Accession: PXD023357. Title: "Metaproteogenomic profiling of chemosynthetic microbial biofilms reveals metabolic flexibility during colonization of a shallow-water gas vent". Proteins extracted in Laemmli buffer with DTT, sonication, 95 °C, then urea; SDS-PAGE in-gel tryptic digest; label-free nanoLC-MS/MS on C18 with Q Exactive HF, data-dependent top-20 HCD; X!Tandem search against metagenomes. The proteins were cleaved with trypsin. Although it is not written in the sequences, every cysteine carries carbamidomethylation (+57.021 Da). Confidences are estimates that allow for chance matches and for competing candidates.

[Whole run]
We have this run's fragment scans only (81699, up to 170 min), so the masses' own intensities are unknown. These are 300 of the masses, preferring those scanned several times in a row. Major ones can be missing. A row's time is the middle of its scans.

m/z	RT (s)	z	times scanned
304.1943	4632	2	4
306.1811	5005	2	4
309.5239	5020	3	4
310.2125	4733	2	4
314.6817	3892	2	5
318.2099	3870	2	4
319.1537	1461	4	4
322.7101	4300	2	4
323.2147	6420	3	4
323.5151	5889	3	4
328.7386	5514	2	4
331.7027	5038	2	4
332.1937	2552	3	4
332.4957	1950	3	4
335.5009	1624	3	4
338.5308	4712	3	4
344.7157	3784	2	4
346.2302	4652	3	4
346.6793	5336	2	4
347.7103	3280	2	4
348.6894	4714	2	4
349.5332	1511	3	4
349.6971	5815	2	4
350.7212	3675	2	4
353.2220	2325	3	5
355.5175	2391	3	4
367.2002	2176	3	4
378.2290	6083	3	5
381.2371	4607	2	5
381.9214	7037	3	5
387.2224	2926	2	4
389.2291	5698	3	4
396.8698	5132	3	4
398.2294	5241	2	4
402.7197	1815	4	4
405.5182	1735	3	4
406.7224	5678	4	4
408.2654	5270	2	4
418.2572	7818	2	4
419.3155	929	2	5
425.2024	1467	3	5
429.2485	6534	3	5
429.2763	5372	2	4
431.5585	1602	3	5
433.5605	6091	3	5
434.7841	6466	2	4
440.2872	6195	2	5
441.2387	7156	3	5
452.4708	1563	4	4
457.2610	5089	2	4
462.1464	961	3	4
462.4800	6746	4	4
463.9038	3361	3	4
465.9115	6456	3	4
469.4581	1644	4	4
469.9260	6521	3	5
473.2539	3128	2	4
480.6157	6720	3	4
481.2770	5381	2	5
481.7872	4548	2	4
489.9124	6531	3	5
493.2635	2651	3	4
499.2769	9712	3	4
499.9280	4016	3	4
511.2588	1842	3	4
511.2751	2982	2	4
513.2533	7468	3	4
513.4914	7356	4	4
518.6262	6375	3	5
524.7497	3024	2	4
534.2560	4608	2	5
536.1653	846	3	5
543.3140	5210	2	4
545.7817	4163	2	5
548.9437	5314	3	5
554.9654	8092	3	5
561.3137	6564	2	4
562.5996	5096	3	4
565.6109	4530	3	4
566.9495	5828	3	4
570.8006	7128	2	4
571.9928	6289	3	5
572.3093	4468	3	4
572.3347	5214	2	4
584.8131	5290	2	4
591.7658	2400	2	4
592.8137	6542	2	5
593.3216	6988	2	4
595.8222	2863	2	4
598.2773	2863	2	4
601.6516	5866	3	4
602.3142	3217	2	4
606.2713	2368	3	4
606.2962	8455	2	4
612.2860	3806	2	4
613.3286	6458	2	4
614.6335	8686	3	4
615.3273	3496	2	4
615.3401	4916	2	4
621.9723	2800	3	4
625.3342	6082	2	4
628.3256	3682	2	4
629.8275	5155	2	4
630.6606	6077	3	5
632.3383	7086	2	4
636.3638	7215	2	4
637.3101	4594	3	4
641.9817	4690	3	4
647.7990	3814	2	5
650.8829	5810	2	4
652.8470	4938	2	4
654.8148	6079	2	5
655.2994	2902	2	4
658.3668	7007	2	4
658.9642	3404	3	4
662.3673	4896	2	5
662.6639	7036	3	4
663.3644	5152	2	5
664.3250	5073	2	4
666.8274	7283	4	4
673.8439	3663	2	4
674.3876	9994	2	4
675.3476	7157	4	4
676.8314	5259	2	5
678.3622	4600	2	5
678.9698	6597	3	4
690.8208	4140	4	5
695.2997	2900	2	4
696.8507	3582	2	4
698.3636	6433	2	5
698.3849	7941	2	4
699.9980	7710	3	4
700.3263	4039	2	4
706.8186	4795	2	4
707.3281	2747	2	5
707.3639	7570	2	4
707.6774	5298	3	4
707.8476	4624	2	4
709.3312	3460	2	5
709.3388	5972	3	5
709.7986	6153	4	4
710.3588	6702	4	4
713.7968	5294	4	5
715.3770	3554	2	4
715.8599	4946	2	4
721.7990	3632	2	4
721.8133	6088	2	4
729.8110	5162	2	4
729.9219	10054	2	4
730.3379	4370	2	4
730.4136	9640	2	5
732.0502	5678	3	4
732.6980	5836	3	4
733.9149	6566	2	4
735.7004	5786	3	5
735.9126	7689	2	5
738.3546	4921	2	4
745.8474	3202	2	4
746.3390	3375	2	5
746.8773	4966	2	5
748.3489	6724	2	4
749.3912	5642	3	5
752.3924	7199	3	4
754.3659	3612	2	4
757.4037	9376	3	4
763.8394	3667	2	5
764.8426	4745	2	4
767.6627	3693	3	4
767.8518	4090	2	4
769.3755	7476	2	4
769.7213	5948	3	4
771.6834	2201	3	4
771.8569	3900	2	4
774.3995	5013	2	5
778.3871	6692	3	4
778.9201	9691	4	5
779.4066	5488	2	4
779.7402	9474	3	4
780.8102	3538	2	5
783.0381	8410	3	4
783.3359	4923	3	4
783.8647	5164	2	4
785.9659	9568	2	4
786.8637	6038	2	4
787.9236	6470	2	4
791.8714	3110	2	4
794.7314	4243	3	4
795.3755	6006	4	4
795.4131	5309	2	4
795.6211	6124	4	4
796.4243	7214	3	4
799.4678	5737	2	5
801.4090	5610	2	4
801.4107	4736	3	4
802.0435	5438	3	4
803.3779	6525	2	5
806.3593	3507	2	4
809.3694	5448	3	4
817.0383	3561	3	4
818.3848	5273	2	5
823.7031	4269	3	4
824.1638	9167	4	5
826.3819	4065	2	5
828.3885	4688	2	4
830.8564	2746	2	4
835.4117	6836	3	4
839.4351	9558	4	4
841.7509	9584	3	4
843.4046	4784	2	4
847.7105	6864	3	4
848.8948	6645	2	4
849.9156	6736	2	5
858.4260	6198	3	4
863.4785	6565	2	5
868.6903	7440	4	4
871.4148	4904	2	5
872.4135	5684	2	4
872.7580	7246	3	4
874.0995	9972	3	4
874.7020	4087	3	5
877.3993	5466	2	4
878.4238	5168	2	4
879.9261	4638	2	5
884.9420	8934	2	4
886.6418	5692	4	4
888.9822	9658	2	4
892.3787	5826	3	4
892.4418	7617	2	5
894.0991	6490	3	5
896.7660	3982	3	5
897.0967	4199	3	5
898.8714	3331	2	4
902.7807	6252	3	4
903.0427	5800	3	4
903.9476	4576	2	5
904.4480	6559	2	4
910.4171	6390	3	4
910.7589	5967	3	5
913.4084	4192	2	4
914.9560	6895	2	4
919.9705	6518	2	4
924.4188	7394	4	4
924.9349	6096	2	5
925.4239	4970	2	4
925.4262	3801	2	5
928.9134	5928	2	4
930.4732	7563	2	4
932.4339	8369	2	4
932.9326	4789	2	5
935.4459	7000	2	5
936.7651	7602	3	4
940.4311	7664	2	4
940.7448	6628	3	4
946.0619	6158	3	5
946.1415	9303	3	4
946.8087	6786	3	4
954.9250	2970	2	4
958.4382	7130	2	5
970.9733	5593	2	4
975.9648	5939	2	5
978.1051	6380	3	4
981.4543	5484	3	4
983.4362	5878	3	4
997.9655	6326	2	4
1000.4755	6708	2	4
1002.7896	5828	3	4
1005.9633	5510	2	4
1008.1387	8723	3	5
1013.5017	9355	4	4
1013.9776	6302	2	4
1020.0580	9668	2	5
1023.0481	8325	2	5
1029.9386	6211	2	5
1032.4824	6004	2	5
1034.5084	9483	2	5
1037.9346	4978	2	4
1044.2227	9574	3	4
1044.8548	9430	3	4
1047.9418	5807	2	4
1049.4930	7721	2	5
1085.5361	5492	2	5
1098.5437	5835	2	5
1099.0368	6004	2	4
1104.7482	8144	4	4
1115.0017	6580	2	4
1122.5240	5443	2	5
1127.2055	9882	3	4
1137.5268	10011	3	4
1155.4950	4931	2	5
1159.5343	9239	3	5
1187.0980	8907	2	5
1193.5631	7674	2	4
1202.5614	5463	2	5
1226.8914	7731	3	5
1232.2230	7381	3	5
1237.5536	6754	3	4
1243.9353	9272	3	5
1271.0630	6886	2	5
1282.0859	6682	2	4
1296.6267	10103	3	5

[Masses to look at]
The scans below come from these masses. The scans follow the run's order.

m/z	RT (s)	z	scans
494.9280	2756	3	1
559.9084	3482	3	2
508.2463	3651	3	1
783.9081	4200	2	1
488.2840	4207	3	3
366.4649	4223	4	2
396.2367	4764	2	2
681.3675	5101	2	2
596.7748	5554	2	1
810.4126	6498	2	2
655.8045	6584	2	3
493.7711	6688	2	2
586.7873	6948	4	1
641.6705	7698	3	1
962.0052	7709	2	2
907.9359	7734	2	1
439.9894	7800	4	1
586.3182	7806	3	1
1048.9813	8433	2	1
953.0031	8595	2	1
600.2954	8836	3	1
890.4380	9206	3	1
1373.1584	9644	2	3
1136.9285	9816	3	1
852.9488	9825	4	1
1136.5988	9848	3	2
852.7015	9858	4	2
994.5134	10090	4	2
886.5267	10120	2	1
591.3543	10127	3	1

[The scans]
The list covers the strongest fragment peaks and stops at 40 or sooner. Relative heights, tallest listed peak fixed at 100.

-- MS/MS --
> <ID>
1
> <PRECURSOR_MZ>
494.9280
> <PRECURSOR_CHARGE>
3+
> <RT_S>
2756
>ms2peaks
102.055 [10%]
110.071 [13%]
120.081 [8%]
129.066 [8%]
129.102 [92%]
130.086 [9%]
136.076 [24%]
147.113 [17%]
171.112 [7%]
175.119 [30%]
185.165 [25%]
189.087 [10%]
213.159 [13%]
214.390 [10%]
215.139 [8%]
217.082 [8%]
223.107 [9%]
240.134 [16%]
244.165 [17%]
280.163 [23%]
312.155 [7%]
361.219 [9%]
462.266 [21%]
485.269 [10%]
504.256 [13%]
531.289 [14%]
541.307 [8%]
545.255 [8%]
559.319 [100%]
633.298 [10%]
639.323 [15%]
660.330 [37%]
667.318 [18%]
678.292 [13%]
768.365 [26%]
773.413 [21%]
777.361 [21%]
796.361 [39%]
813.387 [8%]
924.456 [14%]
What each peak is: {"102.055": "Imm-E", "120.081": "Imm-F", "136.076": "Imm-Y", "175.119": "y1", "189.087": "internal TS", "280.163": "y5^2+", "361.219": "y3", "462.266": "y4", "504.256": "b4", "541.307": "y5-H2O", "559.319": "y5", "639.323": "a5", "667.318": "b5", "768.365": "a6", "796.361": "b6", "924.456": "b7"}
Best match: AREFYEKPTSVR, probability 99%

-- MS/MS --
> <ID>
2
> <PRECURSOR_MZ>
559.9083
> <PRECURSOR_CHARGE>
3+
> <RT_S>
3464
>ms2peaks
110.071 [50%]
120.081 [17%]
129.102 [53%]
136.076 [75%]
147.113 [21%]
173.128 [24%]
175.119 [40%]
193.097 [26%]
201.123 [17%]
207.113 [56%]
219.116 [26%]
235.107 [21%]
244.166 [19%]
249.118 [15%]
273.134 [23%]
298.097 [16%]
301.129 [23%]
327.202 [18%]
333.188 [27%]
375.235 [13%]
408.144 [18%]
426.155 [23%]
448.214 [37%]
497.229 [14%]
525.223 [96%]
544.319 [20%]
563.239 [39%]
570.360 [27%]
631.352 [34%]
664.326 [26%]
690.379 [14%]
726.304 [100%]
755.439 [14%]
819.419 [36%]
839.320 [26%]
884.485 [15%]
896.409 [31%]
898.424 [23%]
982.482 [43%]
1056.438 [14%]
What each peak is: {"110.071": "Imm-H", "136.076": "Imm-Y", "175.119": "y1", "298.097": "b2", "333.188": "y3", "408.144": "b3-H2O", "426.155": "b3", "448.214": "y4", "497.229": "a4", "525.223": "b4", "563.239": "y5", "726.304": "y6", "839.320": "b7", "896.409": "y8", "1056.438": "y9"}
Best match: HCQVPCGIYDDSAR, probability 99%

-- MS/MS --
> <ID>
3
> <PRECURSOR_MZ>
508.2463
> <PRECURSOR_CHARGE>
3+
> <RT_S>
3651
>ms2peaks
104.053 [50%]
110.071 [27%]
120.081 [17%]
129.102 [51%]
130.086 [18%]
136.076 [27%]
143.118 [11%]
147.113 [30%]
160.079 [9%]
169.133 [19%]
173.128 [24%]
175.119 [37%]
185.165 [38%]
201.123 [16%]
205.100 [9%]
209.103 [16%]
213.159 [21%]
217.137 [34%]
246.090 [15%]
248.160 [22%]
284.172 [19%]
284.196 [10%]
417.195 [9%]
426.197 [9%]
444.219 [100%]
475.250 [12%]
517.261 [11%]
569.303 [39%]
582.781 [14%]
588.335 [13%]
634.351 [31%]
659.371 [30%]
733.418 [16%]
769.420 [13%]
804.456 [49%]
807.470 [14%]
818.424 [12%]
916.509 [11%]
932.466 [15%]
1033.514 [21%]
What each peak is: {"104.053": "Imm-M", "129.102": "y1-H2O", "130.086": "y1-NH3", "147.113": "y1", "246.090": "b3", "517.261": "y9^2+", "582.781": "y10^2+", "818.424": "y7", "932.466": "y8", "1033.514": "y9"}
Best match: GGMIMTNDEDIAKK, probability 90%

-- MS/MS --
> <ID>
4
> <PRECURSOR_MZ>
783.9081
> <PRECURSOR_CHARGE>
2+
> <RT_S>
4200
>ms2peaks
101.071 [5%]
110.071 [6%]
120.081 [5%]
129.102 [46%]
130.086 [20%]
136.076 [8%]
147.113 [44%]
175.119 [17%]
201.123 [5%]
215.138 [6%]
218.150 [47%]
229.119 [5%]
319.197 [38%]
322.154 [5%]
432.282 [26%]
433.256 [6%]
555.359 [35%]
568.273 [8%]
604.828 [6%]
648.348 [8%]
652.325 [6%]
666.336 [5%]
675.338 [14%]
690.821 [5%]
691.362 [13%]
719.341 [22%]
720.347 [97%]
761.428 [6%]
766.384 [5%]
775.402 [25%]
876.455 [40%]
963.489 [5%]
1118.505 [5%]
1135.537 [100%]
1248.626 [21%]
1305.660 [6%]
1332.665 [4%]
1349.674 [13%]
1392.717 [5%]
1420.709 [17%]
What each peak is: {"129.102": "y1-H2O", "130.086": "y1-NH3", "136.076": "Imm-Y", "147.113": "y1", "201.123": "y2-NH3", "215.138": "internal IT", "218.150": "y2", "229.119": "internal LD", "319.197": "y3", "432.282": "y4", "433.256": "b3", "568.273": "b10^2+", "648.348": "b5", "666.336": "b12-H2O^2+", "675.338": "b12^2+", "691.362": "y7", "761.428": "b6", "775.402": "precursor-NH3^2+", "876.455": "b7", "963.489": "b8", "1118.505": "b10-NH3", "1135.537": "b10", "1248.626": "b11", "1349.674": "b12", "1392.717": "a13", "1420.709": "b13"}
Best match: RYITNLDSGDITAK, probability 99%

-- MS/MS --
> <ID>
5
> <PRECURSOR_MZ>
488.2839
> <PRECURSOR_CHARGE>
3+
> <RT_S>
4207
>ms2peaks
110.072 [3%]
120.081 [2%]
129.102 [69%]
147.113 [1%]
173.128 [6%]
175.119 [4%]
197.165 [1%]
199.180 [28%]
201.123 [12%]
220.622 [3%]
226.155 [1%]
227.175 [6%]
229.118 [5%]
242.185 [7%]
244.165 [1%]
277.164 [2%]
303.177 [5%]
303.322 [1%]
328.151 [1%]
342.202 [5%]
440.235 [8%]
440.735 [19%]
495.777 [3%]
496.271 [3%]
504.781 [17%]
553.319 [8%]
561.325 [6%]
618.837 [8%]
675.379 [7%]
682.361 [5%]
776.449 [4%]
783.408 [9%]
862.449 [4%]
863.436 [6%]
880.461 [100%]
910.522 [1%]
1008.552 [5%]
What each peak is: {"110.072": "Imm-H", "175.119": "y1", "199.180": "a2", "220.622": "y3^2+", "227.175": "b2", "277.164": "y4^2+", "303.177": "y2", "328.151": "internal EPT", "342.202": "b3", "440.235": "y3", "495.777": "y8-H2O^2+", "496.271": "y8-NH3^2+", "504.781": "y8^2+", "553.319": "y4", "561.325": "y9^2+", "618.837": "y10^2+", "675.379": "y11^2+", "910.522": "b8", "1008.552": "y8"}
Best match: ILDIEPTKLHQR, probability 99%

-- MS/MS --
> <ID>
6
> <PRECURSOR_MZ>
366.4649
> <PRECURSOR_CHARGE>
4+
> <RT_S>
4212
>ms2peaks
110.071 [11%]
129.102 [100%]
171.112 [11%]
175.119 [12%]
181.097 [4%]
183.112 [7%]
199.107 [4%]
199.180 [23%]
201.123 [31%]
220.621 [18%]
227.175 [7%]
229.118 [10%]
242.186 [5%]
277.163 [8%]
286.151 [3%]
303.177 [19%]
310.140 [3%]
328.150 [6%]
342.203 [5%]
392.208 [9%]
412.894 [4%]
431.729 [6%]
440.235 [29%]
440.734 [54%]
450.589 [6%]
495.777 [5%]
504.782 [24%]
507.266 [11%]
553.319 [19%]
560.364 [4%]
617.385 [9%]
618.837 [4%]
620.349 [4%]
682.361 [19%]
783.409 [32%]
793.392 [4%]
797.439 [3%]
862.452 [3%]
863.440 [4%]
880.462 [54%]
Same neutral mass as scan 5, at another charge and at about the same time. Recurring here: scan 5's y1, y2, y3, y3^2+, y4, y4^2+, y8^2+ and y10^2+.
What each peak is: {"110.071": "Imm-H", "175.119": "y1", "199.180": "a2", "220.621": "y3^2+", "227.175": "b2", "277.163": "y4^2+", "286.151": "y2-NH3", "303.177": "y2", "310.140": "internal EPT-H2O", "328.150": "internal EPT", "342.203": "b3", "412.894": "y10^3+", "440.235": "y3", "450.589": "y11^3+", "495.777": "y8-H2O^2+", "504.782": "y8^2+", "553.319": "y4", "618.837": "y10^2+"}
Best match: ILDIEPTKLHQR, probability 99%

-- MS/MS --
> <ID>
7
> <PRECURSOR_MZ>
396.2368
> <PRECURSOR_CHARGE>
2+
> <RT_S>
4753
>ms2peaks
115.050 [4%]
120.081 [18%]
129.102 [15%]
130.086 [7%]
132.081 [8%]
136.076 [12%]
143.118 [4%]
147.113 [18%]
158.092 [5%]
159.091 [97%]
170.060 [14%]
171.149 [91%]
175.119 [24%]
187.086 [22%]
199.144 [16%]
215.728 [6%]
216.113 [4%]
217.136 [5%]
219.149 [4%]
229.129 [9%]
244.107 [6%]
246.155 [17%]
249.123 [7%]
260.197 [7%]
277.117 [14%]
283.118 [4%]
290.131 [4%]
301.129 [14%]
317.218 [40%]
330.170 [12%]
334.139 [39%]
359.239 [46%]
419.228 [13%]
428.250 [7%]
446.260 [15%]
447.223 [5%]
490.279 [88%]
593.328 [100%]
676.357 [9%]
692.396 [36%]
What each peak is: {"120.081": "Imm-F", "129.102": "y1-H2O", "130.086": "y1-NH3", "147.113": "y1", "171.149": "a2", "199.144": "b2", "249.123": "internal FE-CO", "260.197": "y2", "277.117": "internal FE", "317.218": "y3", "334.139": "internal FEG", "428.250": "y4-H2O", "446.260": "y4", "447.223": "internal FEGL", "593.328": "y5", "692.396": "y6"}
Best match: VVFEGLK, probability 95%

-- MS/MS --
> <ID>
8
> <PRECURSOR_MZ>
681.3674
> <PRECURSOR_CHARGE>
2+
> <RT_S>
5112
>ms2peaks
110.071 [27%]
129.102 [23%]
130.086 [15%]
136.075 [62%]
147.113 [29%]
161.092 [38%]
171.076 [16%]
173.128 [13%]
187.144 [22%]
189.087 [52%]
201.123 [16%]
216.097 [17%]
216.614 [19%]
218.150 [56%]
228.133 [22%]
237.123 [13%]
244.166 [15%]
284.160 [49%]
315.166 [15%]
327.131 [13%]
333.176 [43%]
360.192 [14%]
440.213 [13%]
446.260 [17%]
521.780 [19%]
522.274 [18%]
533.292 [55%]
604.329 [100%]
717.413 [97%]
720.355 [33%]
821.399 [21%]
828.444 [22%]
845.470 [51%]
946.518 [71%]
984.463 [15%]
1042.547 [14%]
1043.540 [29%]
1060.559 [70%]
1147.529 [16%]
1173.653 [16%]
What each peak is: {"129.102": "y1-H2O", "130.086": "y1-NH3", "147.113": "y1", "161.092": "a2", "171.076": "b2-H2O", "189.087": "b2", "201.123": "y2-NH3", "216.097": "internal NT", "218.150": "y2", "228.133": "internal LN", "284.160": "b3-H2O", "315.166": "y3-H2O", "333.176": "y3", "446.260": "y4", "521.780": "y10-H2O^2+", "522.274": "y10-NH3^2+", "533.292": "y5", "604.329": "y6", "717.413": "y7", "828.444": "y8-NH3", "845.470": "y8", "946.518": "y9", "1042.547": "y10-H2O", "1043.540": "y10-NH3", "1060.559": "y10", "1173.653": "y11"}
Best match: TSLNTQIASIDAK, probability 99%

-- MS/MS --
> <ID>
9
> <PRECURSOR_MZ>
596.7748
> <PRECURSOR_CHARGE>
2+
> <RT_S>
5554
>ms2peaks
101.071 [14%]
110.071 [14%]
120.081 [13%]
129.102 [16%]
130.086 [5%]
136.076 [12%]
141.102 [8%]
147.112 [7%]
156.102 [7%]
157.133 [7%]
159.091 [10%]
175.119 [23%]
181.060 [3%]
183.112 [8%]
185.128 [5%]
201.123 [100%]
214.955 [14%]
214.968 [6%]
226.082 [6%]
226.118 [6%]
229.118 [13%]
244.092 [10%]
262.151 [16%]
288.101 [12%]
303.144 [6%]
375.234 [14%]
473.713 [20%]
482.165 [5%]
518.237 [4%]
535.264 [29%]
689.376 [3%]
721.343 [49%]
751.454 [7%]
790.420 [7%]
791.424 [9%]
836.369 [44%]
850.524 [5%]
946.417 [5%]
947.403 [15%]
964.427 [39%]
What each peak is: {"101.071": "Imm-Q", "159.091": "Imm-W", "175.119": "y1", "201.123": "a2", "229.118": "b2", "244.092": "internal QD", "262.151": "y2", "375.234": "y3", "473.713": "y7-H2O^2+", "518.237": "y4-NH3", "535.264": "y4", "721.343": "y5", "836.369": "y6", "946.417": "y7-H2O", "947.403": "y7-NH3", "964.427": "y7"}
Best match: DIQDWCISR, probability 98%

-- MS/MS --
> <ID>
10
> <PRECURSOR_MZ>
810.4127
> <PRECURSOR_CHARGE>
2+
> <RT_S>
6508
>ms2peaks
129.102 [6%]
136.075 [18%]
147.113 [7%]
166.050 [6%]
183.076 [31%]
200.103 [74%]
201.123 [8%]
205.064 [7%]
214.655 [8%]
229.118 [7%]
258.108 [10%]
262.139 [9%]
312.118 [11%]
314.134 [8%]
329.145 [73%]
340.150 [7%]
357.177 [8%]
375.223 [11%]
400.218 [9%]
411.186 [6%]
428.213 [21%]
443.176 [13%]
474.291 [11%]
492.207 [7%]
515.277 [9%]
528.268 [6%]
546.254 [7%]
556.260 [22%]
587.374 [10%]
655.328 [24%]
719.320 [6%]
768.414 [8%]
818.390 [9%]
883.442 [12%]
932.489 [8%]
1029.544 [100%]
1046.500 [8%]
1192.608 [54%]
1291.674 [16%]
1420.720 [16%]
What each peak is: {"129.102": "y1-H2O", "136.075": "Imm-Y", "147.113": "y1", "183.076": "b2-NH3", "200.103": "b2", "201.123": "internal EV-CO", "229.118": "internal EV", "258.108": "internal QE", "262.139": "y2", "312.118": "b3-NH3", "314.134": "internal PSE", "329.145": "b3", "357.177": "internal QEV", "375.223": "y3", "400.218": "a4", "411.186": "b4-NH3", "428.213": "b4", "443.176": "internal PSEE", "474.291": "y4", "515.277": "y9^2+", "556.260": "internal PSEEL", "587.374": "y5", "655.328": "internal PSEELV", "932.489": "y8", "1029.544": "y9", "1192.608": "y10", "1291.674": "y11", "1420.720": "y12"}
Best match: AQEVYPSEELVLDK, probability 99%

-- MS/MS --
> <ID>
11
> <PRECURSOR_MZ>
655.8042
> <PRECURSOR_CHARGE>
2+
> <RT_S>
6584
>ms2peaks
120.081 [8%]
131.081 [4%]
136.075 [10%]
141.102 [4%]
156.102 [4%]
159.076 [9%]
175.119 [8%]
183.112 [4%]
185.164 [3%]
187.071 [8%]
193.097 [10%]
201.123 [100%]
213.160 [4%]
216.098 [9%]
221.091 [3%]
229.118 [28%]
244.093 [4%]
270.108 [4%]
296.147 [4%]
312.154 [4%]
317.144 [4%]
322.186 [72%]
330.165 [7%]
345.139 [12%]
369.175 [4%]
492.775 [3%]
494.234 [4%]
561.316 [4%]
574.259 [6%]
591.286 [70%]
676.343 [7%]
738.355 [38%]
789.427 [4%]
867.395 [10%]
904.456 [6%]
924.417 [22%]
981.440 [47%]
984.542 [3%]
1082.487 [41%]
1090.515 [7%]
What each peak is: {"120.081": "Imm-F", "131.081": "internal TG-CO", "159.076": "internal TG", "175.119": "y1", "187.071": "internal GE", "201.123": "a2", "216.098": "internal TGG", "229.118": "b2", "244.093": "internal GGE", "270.108": "internal PGD", "312.154": "b3-H2O", "322.186": "y2", "330.165": "b3", "345.139": "internal TGGE", "369.175": "b4-H2O", "494.234": "y4", "574.259": "y5-NH3", "591.286": "y5", "738.355": "y6", "867.395": "y7", "924.417": "y8", "981.440": "y9", "1082.487": "y10"}
Best match: DITGGEFPGDFR, probability 99%

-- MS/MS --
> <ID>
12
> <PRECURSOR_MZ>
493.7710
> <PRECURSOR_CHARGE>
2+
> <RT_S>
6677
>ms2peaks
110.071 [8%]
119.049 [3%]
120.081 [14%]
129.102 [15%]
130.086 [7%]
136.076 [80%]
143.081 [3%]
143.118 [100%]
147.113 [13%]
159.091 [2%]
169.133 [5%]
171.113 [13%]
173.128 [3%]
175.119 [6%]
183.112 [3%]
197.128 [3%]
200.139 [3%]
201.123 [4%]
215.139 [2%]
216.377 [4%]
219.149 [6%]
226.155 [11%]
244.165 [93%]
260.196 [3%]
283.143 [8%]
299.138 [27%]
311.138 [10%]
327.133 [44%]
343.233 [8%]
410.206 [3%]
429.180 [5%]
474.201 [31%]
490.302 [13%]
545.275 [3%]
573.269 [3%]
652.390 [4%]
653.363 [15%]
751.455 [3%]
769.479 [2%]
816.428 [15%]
What each peak is: {"120.081": "Imm-F", "129.102": "y1-H2O", "130.086": "y1-NH3", "136.076": "Imm-Y", "143.118": "a2", "147.113": "y1", "169.133": "internal VP-CO", "171.113": "b2", "197.128": "internal VP", "226.155": "y2-H2O", "244.165": "y2", "283.143": "internal YF-CO", "299.138": "internal YY-CO", "311.138": "internal YF", "327.133": "internal YY", "343.233": "y3", "410.206": "internal YFV", "474.201": "internal YYF", "490.302": "y4", "573.269": "internal YYFV", "653.363": "y5", "816.428": "y6"}
Best match: GIYYFVPK, probability 99%

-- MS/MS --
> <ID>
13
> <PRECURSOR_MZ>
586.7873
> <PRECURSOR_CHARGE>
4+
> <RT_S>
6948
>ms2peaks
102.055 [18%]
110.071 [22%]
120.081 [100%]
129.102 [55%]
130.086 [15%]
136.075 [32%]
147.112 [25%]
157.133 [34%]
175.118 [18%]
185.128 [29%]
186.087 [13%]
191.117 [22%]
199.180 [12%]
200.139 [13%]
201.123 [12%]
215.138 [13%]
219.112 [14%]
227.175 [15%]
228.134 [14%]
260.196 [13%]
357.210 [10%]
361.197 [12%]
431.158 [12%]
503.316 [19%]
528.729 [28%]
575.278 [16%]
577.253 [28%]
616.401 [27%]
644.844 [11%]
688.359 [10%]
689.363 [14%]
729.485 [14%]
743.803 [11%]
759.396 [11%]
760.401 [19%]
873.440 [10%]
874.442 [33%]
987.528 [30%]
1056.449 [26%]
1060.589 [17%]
What each peak is: {"102.055": "Imm-E", "110.071": "Imm-H", "120.081": "Imm-F", "129.102": "y1-H2O", "130.086": "y1-NH3", "147.112": "y1", "191.117": "a2", "219.112": "b2", "357.210": "internal LDK", "528.729": "b9^2+", "577.253": "b10^2+", "644.844": "y11^2+", "1056.449": "b9", "1060.589": "y9"}
Best match: FAFHHETGEPMSEELLDKVK, probability 90%

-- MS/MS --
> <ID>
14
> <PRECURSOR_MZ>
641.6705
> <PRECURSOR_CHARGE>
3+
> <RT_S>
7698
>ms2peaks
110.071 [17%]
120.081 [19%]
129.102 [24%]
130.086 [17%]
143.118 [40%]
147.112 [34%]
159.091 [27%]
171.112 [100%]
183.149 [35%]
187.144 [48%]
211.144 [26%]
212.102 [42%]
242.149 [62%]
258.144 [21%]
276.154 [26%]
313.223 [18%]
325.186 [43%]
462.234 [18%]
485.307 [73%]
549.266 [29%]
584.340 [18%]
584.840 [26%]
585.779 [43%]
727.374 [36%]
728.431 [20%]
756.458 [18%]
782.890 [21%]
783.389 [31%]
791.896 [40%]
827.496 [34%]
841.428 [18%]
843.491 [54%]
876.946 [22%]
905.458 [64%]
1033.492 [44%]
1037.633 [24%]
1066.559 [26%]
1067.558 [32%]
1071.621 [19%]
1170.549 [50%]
What each peak is: {"110.071": "Imm-H", "129.102": "y1-H2O", "130.086": "y1-NH3", "143.118": "a2", "147.112": "y1", "159.091": "Imm-W", "171.112": "b2", "242.149": "b3", "258.144": "y2-H2O", "276.154": "y2", "462.234": "y3", "549.266": "y4", "585.779": "y9^2+", "727.374": "y12^2+", "782.890": "y13-H2O^2+", "783.389": "y13-H2O^2+ isotope", "791.896": "y13^2+", "841.428": "y14^2+", "876.946": "y15^2+", "905.458": "y16^2+", "1033.492": "y8", "1170.549": "y9"}
Best match: IGAVEGLLHNQELSWEK, probability 99%

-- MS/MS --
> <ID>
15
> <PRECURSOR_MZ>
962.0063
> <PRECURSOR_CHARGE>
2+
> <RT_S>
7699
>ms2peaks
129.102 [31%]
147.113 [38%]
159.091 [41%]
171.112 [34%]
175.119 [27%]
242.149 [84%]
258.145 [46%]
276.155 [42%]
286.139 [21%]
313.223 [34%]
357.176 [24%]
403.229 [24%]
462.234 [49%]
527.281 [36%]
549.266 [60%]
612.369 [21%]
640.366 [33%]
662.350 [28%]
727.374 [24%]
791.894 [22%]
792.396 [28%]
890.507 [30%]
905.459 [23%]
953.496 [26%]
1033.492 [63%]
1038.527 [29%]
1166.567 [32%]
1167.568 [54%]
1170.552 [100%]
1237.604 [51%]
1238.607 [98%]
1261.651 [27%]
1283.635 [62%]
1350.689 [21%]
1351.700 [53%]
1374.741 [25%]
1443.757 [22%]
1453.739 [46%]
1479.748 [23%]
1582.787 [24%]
The same neutral mass as scan 14, at another charge and at about the same time. The peaks in common include that scan's y2, y3, y4, y8, y9, y12^2+, y13^2+ and y16^2+.
What each peak is: {"129.102": "y1-H2O", "147.113": "y1", "159.091": "Imm-W", "171.112": "b2", "242.149": "b3", "258.145": "y2-H2O", "276.155": "y2", "286.139": "internal VEG", "357.176": "internal GAVE", "462.234": "y3", "527.281": "b6", "549.266": "y4", "612.369": "a7", "640.366": "b7", "662.350": "y5", "727.374": "y12^2+", "791.894": "y13^2+", "792.396": "y13^2+ isotope", "890.507": "b9", "905.459": "y16^2+", "953.496": "precursor-NH3^2+", "1033.492": "y8", "1170.552": "y9", "1261.651": "b12", "1283.635": "y10", "1374.741": "b13", "1443.757": "b14-H2O", "1453.739": "y12", "1582.787": "y13"}
Best match: IGAVEGLLHNQELSWEK, probability 99%

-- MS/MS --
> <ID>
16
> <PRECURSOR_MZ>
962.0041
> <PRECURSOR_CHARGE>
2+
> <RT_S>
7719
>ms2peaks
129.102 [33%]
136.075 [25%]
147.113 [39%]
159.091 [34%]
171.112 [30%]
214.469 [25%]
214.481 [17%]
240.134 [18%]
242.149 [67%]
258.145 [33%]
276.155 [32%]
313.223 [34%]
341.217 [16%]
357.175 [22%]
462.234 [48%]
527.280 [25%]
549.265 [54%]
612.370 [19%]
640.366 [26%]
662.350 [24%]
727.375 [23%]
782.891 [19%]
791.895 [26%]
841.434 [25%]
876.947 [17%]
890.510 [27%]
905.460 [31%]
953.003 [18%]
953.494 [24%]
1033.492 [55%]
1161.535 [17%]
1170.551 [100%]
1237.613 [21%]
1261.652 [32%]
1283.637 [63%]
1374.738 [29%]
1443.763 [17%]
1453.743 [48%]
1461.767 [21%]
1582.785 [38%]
The same neutral mass as scan 14, in a different charge state and at about the same time. The peaks in common include scan 14's y4, y8, y9, y12^2+, y13^2+, y14^2+, y15^2+ and y16^2+.
What each peak is: {"129.102": "y1-H2O", "147.113": "y1", "159.091": "Imm-W", "171.112": "b2", "242.149": "b3", "258.145": "y2-H2O", "276.155": "y2", "313.223": "a4", "341.217": "b4", "357.175": "internal GAVE", "462.234": "y3", "527.280": "b6", "549.265": "y4", "612.370": "a7", "640.366": "b7", "662.350": "y5", "727.375": "y12^2+", "782.891": "y13-H2O^2+", "791.895": "y13^2+", "841.434": "y14^2+", "876.947": "y15^2+", "890.510": "b9", "905.460": "y16^2+", "953.003": "precursor-H2O^2+", "953.494": "precursor-NH3^2+", "1033.492": "y8", "1170.551": "y9", "1261.652": "b12", "1283.637": "y10", "1374.738": "b13", "1443.763": "b14-H2O", "1453.743": "y12", "1461.767": "b14", "1582.785": "y13"}
Best match: IGAVEGLLHNQELSWEK, probability 99%

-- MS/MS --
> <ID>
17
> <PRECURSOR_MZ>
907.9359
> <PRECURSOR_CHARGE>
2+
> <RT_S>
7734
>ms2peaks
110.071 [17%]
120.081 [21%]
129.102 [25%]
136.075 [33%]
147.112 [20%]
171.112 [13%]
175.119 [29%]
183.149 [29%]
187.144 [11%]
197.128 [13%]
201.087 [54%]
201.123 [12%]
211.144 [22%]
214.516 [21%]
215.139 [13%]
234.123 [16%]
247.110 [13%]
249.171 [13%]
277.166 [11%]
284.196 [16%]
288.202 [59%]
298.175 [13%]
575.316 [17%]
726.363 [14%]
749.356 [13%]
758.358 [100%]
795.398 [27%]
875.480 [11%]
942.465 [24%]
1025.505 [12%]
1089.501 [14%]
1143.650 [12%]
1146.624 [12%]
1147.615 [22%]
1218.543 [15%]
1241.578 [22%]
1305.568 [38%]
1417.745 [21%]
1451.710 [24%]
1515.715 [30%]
What each peak is: {"120.081": "Imm-F", "136.075": "Imm-Y", "175.119": "y1", "183.149": "internal PL-CO", "197.128": "internal VP", "201.087": "b2", "201.123": "internal LS", "211.144": "internal PL", "288.202": "y2", "298.175": "internal PLS", "575.316": "y5", "726.363": "b7", "749.356": "y13-H2O^2+", "758.358": "y13^2+", "795.398": "y7", "942.465": "y8", "1025.505": "y9-CH4SO", "1089.501": "y9", "1218.543": "y10", "1241.578": "y11-CH4SO", "1305.568": "y11", "1451.710": "y13-CH4SO", "1515.715": "y13"}
Best match: AEVPLSEM[Oxidation]FGYATDLR, probability 99%

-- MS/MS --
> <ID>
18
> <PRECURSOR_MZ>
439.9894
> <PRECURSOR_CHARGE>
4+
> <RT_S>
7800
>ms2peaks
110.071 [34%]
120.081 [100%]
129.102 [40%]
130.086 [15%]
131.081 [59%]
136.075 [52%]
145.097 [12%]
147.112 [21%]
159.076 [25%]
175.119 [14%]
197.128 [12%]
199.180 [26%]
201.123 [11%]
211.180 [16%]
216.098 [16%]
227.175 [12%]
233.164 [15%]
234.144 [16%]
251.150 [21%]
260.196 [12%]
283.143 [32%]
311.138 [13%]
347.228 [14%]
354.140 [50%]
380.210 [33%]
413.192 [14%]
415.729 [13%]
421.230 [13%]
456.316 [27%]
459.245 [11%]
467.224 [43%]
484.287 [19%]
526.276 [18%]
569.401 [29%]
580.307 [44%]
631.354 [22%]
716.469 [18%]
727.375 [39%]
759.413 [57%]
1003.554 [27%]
What each peak is: {"110.071": "Imm-H", "120.081": "Imm-F", "129.102": "y1-H2O", "130.086": "y1-NH3", "131.081": "internal SA-CO", "147.112": "y1", "159.076": "internal SA", "199.180": "internal IL-CO", "201.123": "internal IS", "216.098": "internal SAG", "227.175": "internal IL", "234.144": "y2", "251.150": "internal HI", "347.228": "y3", "354.140": "b3", "380.210": "y7^2+", "413.192": "internal GAFH", "415.729": "y8^2+", "459.245": "y9^2+", "467.224": "b4", "484.287": "y4", "580.307": "b5", "631.354": "y5", "727.375": "b6", "759.413": "y7"}
Best match: TDHILFISAGAFHLSK, probability 99%

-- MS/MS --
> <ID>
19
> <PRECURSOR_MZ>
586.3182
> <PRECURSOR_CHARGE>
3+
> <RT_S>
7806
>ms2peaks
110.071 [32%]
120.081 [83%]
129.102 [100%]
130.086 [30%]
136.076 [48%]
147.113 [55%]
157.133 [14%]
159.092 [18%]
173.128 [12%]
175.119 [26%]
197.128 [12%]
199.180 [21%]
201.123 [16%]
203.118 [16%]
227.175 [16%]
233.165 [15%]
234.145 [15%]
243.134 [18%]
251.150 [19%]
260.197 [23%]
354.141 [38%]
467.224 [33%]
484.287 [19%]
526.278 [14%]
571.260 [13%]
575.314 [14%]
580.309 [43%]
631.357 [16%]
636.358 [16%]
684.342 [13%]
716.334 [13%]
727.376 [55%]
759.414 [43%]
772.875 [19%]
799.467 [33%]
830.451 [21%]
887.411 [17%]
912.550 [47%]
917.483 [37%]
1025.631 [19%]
Same neutral mass as scan 18, in a different charge state and at about the same time. Recurring here: scan 18's b4, b5, b6, y1, y2, y4, y5 and y7.
What each peak is: {"110.071": "Imm-H", "120.081": "Imm-F", "129.102": "y1-H2O", "130.086": "y1-NH3", "147.113": "y1", "173.128": "internal IS-CO", "199.180": "internal IL-CO", "201.123": "internal IS", "227.175": "internal IL", "234.145": "y2", "251.150": "internal HI", "354.141": "b3", "467.224": "b4", "484.287": "y4", "580.309": "b5", "631.357": "y5", "727.376": "b6", "759.414": "y7", "830.451": "y8", "917.483": "y9"}
Best match: TDHILFISAGAFHLSK, probability 99%

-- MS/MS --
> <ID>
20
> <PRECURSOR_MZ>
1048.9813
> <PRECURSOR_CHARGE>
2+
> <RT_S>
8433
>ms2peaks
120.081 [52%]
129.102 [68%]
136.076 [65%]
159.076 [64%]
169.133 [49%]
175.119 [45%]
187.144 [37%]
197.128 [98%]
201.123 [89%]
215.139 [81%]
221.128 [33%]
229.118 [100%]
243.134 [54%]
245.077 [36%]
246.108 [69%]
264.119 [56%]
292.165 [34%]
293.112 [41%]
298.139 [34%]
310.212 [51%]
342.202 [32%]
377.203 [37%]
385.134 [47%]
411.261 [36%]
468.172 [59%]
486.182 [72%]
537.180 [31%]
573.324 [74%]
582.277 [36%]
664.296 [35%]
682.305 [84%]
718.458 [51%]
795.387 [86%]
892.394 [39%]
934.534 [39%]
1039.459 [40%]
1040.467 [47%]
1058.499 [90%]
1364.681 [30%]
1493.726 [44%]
What each peak is: {"120.081": "Imm-F", "136.076": "Imm-Y", "215.139": "a2", "243.134": "b2", "246.108": "y3-H2O", "264.119": "y3", "310.212": "internal PIV", "342.202": "internal LLD", "385.134": "internal PGDD", "411.261": "internal TPIV", "486.182": "internal PGDDT", "537.180": "internal DEYE", "573.324": "y6", "582.277": "b5-H2O", "892.394": "b7", "1039.459": "b8", "1040.467": "precursor-NH3^2+", "1058.499": "y11"}
Best match: ELLDEYEFPGDDTPIVTGS, probability 90%

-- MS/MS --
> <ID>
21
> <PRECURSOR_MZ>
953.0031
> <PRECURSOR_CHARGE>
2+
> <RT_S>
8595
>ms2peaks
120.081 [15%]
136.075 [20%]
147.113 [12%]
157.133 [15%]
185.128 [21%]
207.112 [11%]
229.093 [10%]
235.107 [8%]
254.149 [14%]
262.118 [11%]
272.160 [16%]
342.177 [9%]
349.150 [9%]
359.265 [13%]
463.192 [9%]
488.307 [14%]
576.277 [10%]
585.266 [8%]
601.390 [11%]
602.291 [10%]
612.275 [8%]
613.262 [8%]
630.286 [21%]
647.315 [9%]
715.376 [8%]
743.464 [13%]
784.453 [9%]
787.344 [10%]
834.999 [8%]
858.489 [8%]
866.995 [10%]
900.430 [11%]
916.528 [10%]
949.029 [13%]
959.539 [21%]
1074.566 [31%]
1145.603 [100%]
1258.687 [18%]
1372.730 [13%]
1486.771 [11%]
What each peak is: {"120.081": "Imm-F", "147.113": "y1", "157.133": "a2", "185.128": "b2", "207.112": "internal SF-CO", "229.093": "internal NN", "235.107": "internal SF", "254.149": "b3-H2O", "262.118": "internal FN", "272.160": "b3", "342.177": "internal NNI", "349.150": "internal SFN", "359.265": "y3", "463.192": "internal SFNN", "488.307": "y4", "601.390": "y5", "630.286": "b6-NH3", "647.315": "b6", "743.464": "y7", "858.489": "y8", "959.539": "y9", "1074.566": "y10", "1145.603": "y11", "1258.687": "y12", "1372.730": "y13", "1486.771": "y14"}
Best match: ALSFNNIADTDAALELVK, probability 99%

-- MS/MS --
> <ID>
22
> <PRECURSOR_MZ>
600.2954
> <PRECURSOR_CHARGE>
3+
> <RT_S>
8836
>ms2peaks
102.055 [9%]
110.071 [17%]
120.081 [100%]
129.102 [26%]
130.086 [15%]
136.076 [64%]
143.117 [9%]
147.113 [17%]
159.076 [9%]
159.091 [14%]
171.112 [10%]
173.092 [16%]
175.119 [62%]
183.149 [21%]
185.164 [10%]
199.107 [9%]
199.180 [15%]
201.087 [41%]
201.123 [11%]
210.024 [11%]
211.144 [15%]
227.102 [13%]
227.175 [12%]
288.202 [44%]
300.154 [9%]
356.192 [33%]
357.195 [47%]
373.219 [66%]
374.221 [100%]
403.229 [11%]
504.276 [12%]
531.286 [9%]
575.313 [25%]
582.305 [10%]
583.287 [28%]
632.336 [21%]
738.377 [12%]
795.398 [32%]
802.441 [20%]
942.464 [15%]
Relative to scan 17, the neutral mass is about 15.99 Da lighter. Shared peaks include scan 17's b2, y1, y2, y5, y7 and y8.
What each peak is: {"102.055": "Imm-E", "120.081": "Imm-F", "136.076": "Imm-Y", "173.092": "a2", "175.119": "y1", "183.149": "internal PL-CO", "201.087": "b2", "201.123": "internal LS", "211.144": "internal PL", "288.202": "y2", "300.154": "b3", "403.229": "y3", "504.276": "y4", "575.313": "y5", "738.377": "y6", "795.398": "y7", "942.464": "y8"}
Best match: AEVPLSEMFGYATDLR, probability 99%

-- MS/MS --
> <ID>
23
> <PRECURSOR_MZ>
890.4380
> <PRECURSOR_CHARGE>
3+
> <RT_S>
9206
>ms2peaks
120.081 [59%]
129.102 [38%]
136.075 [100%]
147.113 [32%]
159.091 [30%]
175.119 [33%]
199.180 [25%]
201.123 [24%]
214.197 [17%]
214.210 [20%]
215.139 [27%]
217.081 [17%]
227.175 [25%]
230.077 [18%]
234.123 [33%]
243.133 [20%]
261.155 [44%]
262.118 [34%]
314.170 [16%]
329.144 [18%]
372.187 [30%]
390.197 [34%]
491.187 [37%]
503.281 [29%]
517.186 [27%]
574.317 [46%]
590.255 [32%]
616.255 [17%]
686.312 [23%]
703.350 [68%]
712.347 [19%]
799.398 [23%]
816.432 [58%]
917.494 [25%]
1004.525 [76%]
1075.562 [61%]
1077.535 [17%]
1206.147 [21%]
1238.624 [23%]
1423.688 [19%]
What each peak is: {"120.081": "Imm-F", "129.102": "y1-H2O", "136.075": "Imm-Y", "147.113": "y1", "199.180": "internal LI-CO", "201.123": "internal VT", "215.139": "internal LE-CO", "217.081": "internal TD", "227.175": "internal LI", "230.077": "internal ND", "234.123": "a2", "243.133": "internal LE", "261.155": "y2", "262.118": "b2", "314.170": "internal EAL", "329.144": "internal NDV", "372.187": "y3-H2O", "390.197": "y3", "491.187": "b4", "503.281": "y4", "574.317": "y5", "590.255": "b5", "686.312": "b6-NH3", "799.398": "b7-NH3", "1075.562": "y10", "1238.624": "y11"}
Best match: NFNDVLIVTDANDYSSVVEALENK, probability 99%

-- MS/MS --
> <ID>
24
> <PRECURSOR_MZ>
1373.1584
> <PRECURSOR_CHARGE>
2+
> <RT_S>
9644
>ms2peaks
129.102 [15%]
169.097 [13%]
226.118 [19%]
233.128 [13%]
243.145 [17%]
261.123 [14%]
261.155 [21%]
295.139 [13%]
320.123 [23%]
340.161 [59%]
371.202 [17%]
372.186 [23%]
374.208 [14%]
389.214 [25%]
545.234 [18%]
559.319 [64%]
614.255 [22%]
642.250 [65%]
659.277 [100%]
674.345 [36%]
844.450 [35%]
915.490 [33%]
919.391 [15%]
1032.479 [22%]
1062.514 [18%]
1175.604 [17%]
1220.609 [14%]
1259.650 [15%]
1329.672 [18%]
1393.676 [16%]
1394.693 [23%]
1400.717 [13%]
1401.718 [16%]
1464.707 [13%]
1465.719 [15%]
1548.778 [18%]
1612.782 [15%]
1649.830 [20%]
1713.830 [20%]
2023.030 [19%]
What each peak is: {"129.102": "y1-H2O", "226.118": "internal PAG", "243.145": "y2-H2O", "261.155": "y2", "320.123": "b3", "340.161": "internal PAGN", "372.186": "y3-H2O", "374.208": "internal PYL", "545.234": "b6", "642.250": "b7-NH3", "659.277": "b7", "919.391": "b9", "1032.479": "b10", "1259.650": "y12-CH4SO", "1394.693": "y13", "1465.719": "y14"}
Best match: FGDPAGNPYLTFAAFLM[Oxidation]AGLDGIENK, probability 90%

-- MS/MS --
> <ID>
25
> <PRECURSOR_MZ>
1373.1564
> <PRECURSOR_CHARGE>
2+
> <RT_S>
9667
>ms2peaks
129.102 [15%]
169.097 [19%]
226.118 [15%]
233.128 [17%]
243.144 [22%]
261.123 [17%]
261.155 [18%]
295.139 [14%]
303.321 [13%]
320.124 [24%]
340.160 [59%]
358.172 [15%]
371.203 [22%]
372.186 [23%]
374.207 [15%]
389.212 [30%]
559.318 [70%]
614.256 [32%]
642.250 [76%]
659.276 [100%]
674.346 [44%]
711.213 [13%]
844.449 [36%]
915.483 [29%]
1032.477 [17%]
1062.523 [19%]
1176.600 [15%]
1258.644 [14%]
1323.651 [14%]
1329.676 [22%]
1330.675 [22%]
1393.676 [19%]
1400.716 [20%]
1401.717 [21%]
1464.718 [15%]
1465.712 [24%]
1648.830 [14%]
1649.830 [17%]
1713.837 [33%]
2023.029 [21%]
Same precursor as scan 24 and at about the same time. Shared peaks include that scan's b3, b7, b10, y2 and y14.
What each peak is: {"129.102": "y1-H2O", "226.118": "internal PAG", "243.144": "y2-H2O", "261.155": "y2", "320.124": "b3", "340.160": "internal PAGN", "372.186": "y3-H2O", "374.207": "internal PYL", "642.250": "b7-NH3", "659.276": "b7", "1032.477": "b10", "1176.600": "y11", "1323.651": "y12", "1465.712": "y14", "1713.837": "y16"}
Best match: FGDPAGNPYLTFAAFLM[Oxidation]AGLDGIENK, probability 90%

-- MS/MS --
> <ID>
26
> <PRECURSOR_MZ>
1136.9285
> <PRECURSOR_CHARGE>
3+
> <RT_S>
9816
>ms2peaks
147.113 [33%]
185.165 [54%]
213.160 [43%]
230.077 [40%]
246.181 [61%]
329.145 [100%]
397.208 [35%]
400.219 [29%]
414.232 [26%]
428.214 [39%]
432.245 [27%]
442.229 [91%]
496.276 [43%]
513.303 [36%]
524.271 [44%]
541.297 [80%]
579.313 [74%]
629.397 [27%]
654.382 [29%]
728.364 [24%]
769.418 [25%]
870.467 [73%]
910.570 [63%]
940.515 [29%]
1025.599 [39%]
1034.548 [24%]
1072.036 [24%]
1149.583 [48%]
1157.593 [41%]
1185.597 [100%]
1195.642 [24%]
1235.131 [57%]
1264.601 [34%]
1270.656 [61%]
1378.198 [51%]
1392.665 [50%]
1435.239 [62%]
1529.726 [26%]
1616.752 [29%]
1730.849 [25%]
What each peak is: {"147.113": "y1", "185.165": "a2", "213.160": "b2", "230.077": "internal DN", "246.181": "y2", "329.145": "internal VDN", "400.219": "internal LSQA", "414.232": "y4-H2O", "428.214": "internal VDNV", "432.245": "y4", "442.229": "b4", "513.303": "a5", "524.271": "b5-NH3", "541.297": "b5", "579.313": "y5", "654.382": "b6", "940.515": "b9", "1034.548": "y9", "1072.036": "y20^2+", "1149.583": "y10", "1185.597": "y23^2+", "1235.131": "y24^2+", "1264.601": "y11", "1270.656": "y25^2+", "1378.198": "y27^2+", "1392.665": "y13", "1529.726": "y14", "1616.752": "y15"}
Best match: LVDNVLSQAVGGISNVILSHGAN[Deamidated]DINLDFADVK, probability 98%

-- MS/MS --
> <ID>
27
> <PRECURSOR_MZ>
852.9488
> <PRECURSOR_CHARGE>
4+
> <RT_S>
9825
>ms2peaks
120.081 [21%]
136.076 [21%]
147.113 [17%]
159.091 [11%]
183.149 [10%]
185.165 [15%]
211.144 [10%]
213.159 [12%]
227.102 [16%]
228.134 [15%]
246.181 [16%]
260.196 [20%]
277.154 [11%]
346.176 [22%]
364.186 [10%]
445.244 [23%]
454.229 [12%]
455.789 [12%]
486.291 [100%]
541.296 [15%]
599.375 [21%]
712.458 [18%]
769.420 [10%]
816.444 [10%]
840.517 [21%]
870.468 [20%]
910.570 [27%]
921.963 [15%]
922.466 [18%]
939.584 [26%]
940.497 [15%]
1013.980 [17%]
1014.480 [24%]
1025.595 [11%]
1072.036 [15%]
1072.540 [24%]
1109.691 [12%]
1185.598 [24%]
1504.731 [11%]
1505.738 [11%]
Same neutral mass as scan 26, at another charge and at about the same time. A modification may sit on another residue here, which would move the fragments between the two sites. Shared peaks include that scan's b2, b5, y1, y2, y20^2+ and y23^2+.
What each peak is: {"120.081": "Imm-F", "147.113": "y1", "185.165": "a2", "213.159": "b2", "228.134": "internal AVG", "246.181": "y2", "541.296": "b5", "921.963": "y17^2+", "922.466": "y17^2+ isotope", "1072.036": "y20^2+", "1072.540": "y20^2+ isotope", "1185.598": "y23^2+"}
Best match: LVDNVLSQAVGGISNVILSHGANDIN[Deamidated]LDFADVK, probability 60%; LVDNVLSQAVGGISNVILSHGAN[Deamidated]DINLDFADVK, probability 15%

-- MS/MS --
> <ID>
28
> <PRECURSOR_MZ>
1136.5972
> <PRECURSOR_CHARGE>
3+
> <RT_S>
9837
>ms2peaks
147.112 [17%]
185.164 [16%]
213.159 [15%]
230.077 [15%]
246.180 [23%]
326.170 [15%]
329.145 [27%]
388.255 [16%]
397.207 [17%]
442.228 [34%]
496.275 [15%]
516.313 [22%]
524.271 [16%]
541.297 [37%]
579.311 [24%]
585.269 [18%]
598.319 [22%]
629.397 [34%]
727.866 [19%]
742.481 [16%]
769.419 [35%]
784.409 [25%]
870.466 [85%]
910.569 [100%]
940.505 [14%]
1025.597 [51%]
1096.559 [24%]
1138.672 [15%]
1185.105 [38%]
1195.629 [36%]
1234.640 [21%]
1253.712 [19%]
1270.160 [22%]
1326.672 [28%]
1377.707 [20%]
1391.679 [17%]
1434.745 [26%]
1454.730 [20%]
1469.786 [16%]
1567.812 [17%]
Compared with scan 26, the neutral mass is about 0.99 Da lighter. Shared peaks include scan 26's b2, b4, b5, b9, y1, y2 and y5. Shifted by that mass, divided by the ion's charge: that scan's y13 to 1391.679, y23^2+ to 1185.105, y24^2+ to 1234.640, y25^2+ to 1270.160, y27^2+ to 1377.707.
What each peak is: {"147.112": "y1", "185.164": "a2", "213.159": "b2", "246.180": "y2", "329.145": "internal VDN", "442.228": "b4", "524.271": "b5-NH3", "541.297": "b5", "579.311": "y5", "940.505": "b9", "1185.105": "y23^2+", "1234.640": "y24^2+", "1270.160": "y25^2+", "1377.707": "y27^2+", "1391.679": "y13"}
Best match: LVDNVLSQAVGGISNVILSHGANDINLDFADVK, probability 90%

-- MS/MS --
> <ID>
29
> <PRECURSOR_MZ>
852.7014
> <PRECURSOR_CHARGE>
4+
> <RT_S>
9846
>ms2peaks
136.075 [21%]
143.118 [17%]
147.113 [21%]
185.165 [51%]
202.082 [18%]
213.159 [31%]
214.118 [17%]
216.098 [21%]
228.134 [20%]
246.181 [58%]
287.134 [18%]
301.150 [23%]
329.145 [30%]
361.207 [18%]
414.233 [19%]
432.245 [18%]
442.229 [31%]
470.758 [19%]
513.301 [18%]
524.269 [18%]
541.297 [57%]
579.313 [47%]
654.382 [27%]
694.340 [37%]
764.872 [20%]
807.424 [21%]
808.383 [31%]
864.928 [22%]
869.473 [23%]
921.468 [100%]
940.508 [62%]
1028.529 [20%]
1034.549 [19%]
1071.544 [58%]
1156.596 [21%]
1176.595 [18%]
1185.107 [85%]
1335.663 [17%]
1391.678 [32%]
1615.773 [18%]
The same neutral mass as scan 28, at another charge and at about the same time. Shared peaks include scan 28's b4, b5, b9, y1, y2, y5, y13 and y23^2+.
What each peak is: {"147.113": "y1", "185.165": "a2", "202.082": "internal SN", "213.159": "b2", "214.118": "internal NV", "216.098": "internal SQ", "228.134": "internal IN", "246.181": "y2", "287.134": "internal SQA", "301.150": "internal SNV", "329.145": "internal VDN", "361.207": "y3", "414.233": "y4-H2O", "432.245": "y4", "442.229": "b4", "513.301": "a5", "524.269": "b5-NH3", "541.297": "b5", "579.313": "y5", "654.382": "b6", "694.340": "y6", "764.872": "y14^2+", "807.424": "y7", "808.383": "y15^2+", "864.928": "y16^2+", "869.473": "b8", "921.468": "y8", "940.508": "b9", "1034.549": "y9", "1071.544": "y20^2+", "1156.596": "y22^2+", "1176.595": "y23-NH3^2+", "1185.107": "y23^2+", "1391.678": "y13", "1615.773": "y15"}
Best match: LVDNVLSQAVGGISNVILSHGANDINLDFADVK, probability 99%

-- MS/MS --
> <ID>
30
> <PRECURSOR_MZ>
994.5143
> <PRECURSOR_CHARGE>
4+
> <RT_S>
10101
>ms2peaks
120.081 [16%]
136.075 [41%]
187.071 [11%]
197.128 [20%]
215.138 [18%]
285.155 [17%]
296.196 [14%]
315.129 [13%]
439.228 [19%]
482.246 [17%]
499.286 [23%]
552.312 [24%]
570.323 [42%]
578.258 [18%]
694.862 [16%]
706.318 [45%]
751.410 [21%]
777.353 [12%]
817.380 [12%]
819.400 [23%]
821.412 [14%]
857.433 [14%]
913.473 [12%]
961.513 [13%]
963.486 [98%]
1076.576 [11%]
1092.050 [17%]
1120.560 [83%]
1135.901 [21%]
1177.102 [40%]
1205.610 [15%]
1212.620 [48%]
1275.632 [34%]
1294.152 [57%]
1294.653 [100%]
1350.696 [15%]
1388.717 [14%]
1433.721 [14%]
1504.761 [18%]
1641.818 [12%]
What each peak is: nothing assigned
Best match: none found

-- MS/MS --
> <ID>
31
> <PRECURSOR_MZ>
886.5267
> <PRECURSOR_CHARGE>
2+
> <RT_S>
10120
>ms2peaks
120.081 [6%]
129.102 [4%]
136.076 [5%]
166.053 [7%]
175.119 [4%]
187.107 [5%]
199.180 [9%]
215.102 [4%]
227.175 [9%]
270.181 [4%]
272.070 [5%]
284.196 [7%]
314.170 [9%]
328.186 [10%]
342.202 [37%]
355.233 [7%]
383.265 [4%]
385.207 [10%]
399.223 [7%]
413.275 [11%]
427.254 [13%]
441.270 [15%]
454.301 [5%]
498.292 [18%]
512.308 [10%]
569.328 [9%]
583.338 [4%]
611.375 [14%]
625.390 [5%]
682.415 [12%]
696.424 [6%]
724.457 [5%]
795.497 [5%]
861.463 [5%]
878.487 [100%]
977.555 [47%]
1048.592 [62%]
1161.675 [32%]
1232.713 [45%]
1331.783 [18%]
What each peak is: {"120.081": "Imm-F", "175.119": "y1", "187.107": "internal DV-CO", "199.180": "a2", "215.102": "internal DV", "227.175": "b2", "270.181": "internal VVA", "284.196": "internal VAL", "314.170": "internal DVV", "328.186": "internal LDV", "342.202": "b3", "355.233": "internal VALA", "383.265": "internal VVAL", "385.207": "internal DVVA", "413.275": "a4", "427.254": "internal LDVV", "441.270": "b4", "611.375": "b6", "724.457": "b7", "795.497": "b8", "861.463": "y8-NH3", "878.487": "y8", "977.555": "y9", "1048.592": "y10", "1161.675": "y11", "1232.713": "y12", "1331.783": "y13"}
Best match: ILDVVALAVPVGFVFGR, probability 99%

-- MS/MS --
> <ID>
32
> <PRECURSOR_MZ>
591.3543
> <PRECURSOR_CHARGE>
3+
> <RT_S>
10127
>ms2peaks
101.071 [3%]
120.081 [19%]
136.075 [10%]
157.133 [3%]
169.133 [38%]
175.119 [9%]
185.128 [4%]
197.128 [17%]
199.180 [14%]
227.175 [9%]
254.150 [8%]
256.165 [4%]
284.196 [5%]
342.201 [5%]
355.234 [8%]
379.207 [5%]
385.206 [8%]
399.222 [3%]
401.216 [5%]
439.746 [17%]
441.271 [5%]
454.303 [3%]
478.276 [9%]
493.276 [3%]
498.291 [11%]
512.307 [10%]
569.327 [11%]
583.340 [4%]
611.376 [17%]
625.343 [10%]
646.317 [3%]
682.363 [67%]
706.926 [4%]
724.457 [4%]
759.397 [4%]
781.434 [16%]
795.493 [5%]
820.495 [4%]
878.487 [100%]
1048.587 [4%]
Same neutral mass as scan 31, in a different charge state and at about the same time. The peaks in common include scan 31's b3, b4, b6, b7, b8, y1, y8 and y10.
What each peak is: {"120.081": "Imm-F", "157.133": "internal AL-CO", "169.133": "internal VP-CO", "175.119": "y1", "185.128": "internal AL", "197.128": "internal VP", "199.180": "a2", "227.175": "b2", "254.150": "internal PVG", "256.165": "internal ALA", "284.196": "internal VAL", "342.201": "b3", "355.234": "internal VALA", "379.207": "y3", "385.206": "internal DVVA", "401.216": "internal PVGF", "439.746": "y8^2+", "441.271": "b4", "478.276": "y4", "611.376": "b6", "625.343": "y5", "682.363": "y6", "724.457": "b7", "781.434": "y7", "795.493": "b8", "878.487": "y8", "1048.587": "y10"}
Best match: ILDVVALAVPVGFVFGR, probability 99%

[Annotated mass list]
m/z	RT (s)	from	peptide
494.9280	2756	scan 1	AREFYEKPTSVR
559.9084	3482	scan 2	HCQVPCGIYDDSAR
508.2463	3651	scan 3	GGMIMTNDEDIAKK
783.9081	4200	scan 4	RYITNLDSGDITAK
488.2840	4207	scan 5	ILDIEPTKLHQR
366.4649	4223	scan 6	ILDIEPTKLHQR
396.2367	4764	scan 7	VVFEGLK
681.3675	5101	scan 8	TSLNTQIASIDAK
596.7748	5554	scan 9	DIQDWCISR
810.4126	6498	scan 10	AQEVYPSEELVLDK
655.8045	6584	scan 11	DITGGEFPGDFR
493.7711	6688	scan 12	GIYYFVPK
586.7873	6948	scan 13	FAFHHETGEPMSEELLDKVK
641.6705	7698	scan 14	IGAVEGLLHNQELSWEK
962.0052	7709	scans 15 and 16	IGAVEGLLHNQELSWEK
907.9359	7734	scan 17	AEVPLSEM[Oxidation]FGYATDLR
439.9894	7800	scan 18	TDHILFISAGAFHLSK
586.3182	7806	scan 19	TDHILFISAGAFHLSK
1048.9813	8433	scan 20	ELLDEYEFPGDDTPIVTGS
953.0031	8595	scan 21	ALSFNNIADTDAALELVK
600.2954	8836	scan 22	AEVPLSEMFGYATDLR
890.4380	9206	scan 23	NFNDVLIVTDANDYSSVVEALENK
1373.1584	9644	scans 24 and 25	FGDPAGNPYLTFAAFLM[Oxidation]AGLDGIENK
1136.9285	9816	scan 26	LVDNVLSQAVGGISNVILSHGAN[Deamidated]DINLDFADVK
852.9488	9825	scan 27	LVDNVLSQAVGGISNVILSHGANDIN[Deamidated]LDFADVK (uncertain)
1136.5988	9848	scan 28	LVDNVLSQAVGGISNVILSHGANDINLDFADVK
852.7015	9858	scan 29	LVDNVLSQAVGGISNVILSHGANDINLDFADVK
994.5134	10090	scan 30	no label
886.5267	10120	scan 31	ILDVVALAVPVGFVFGR
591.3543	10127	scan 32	ILDVVALAVPVGFVFGR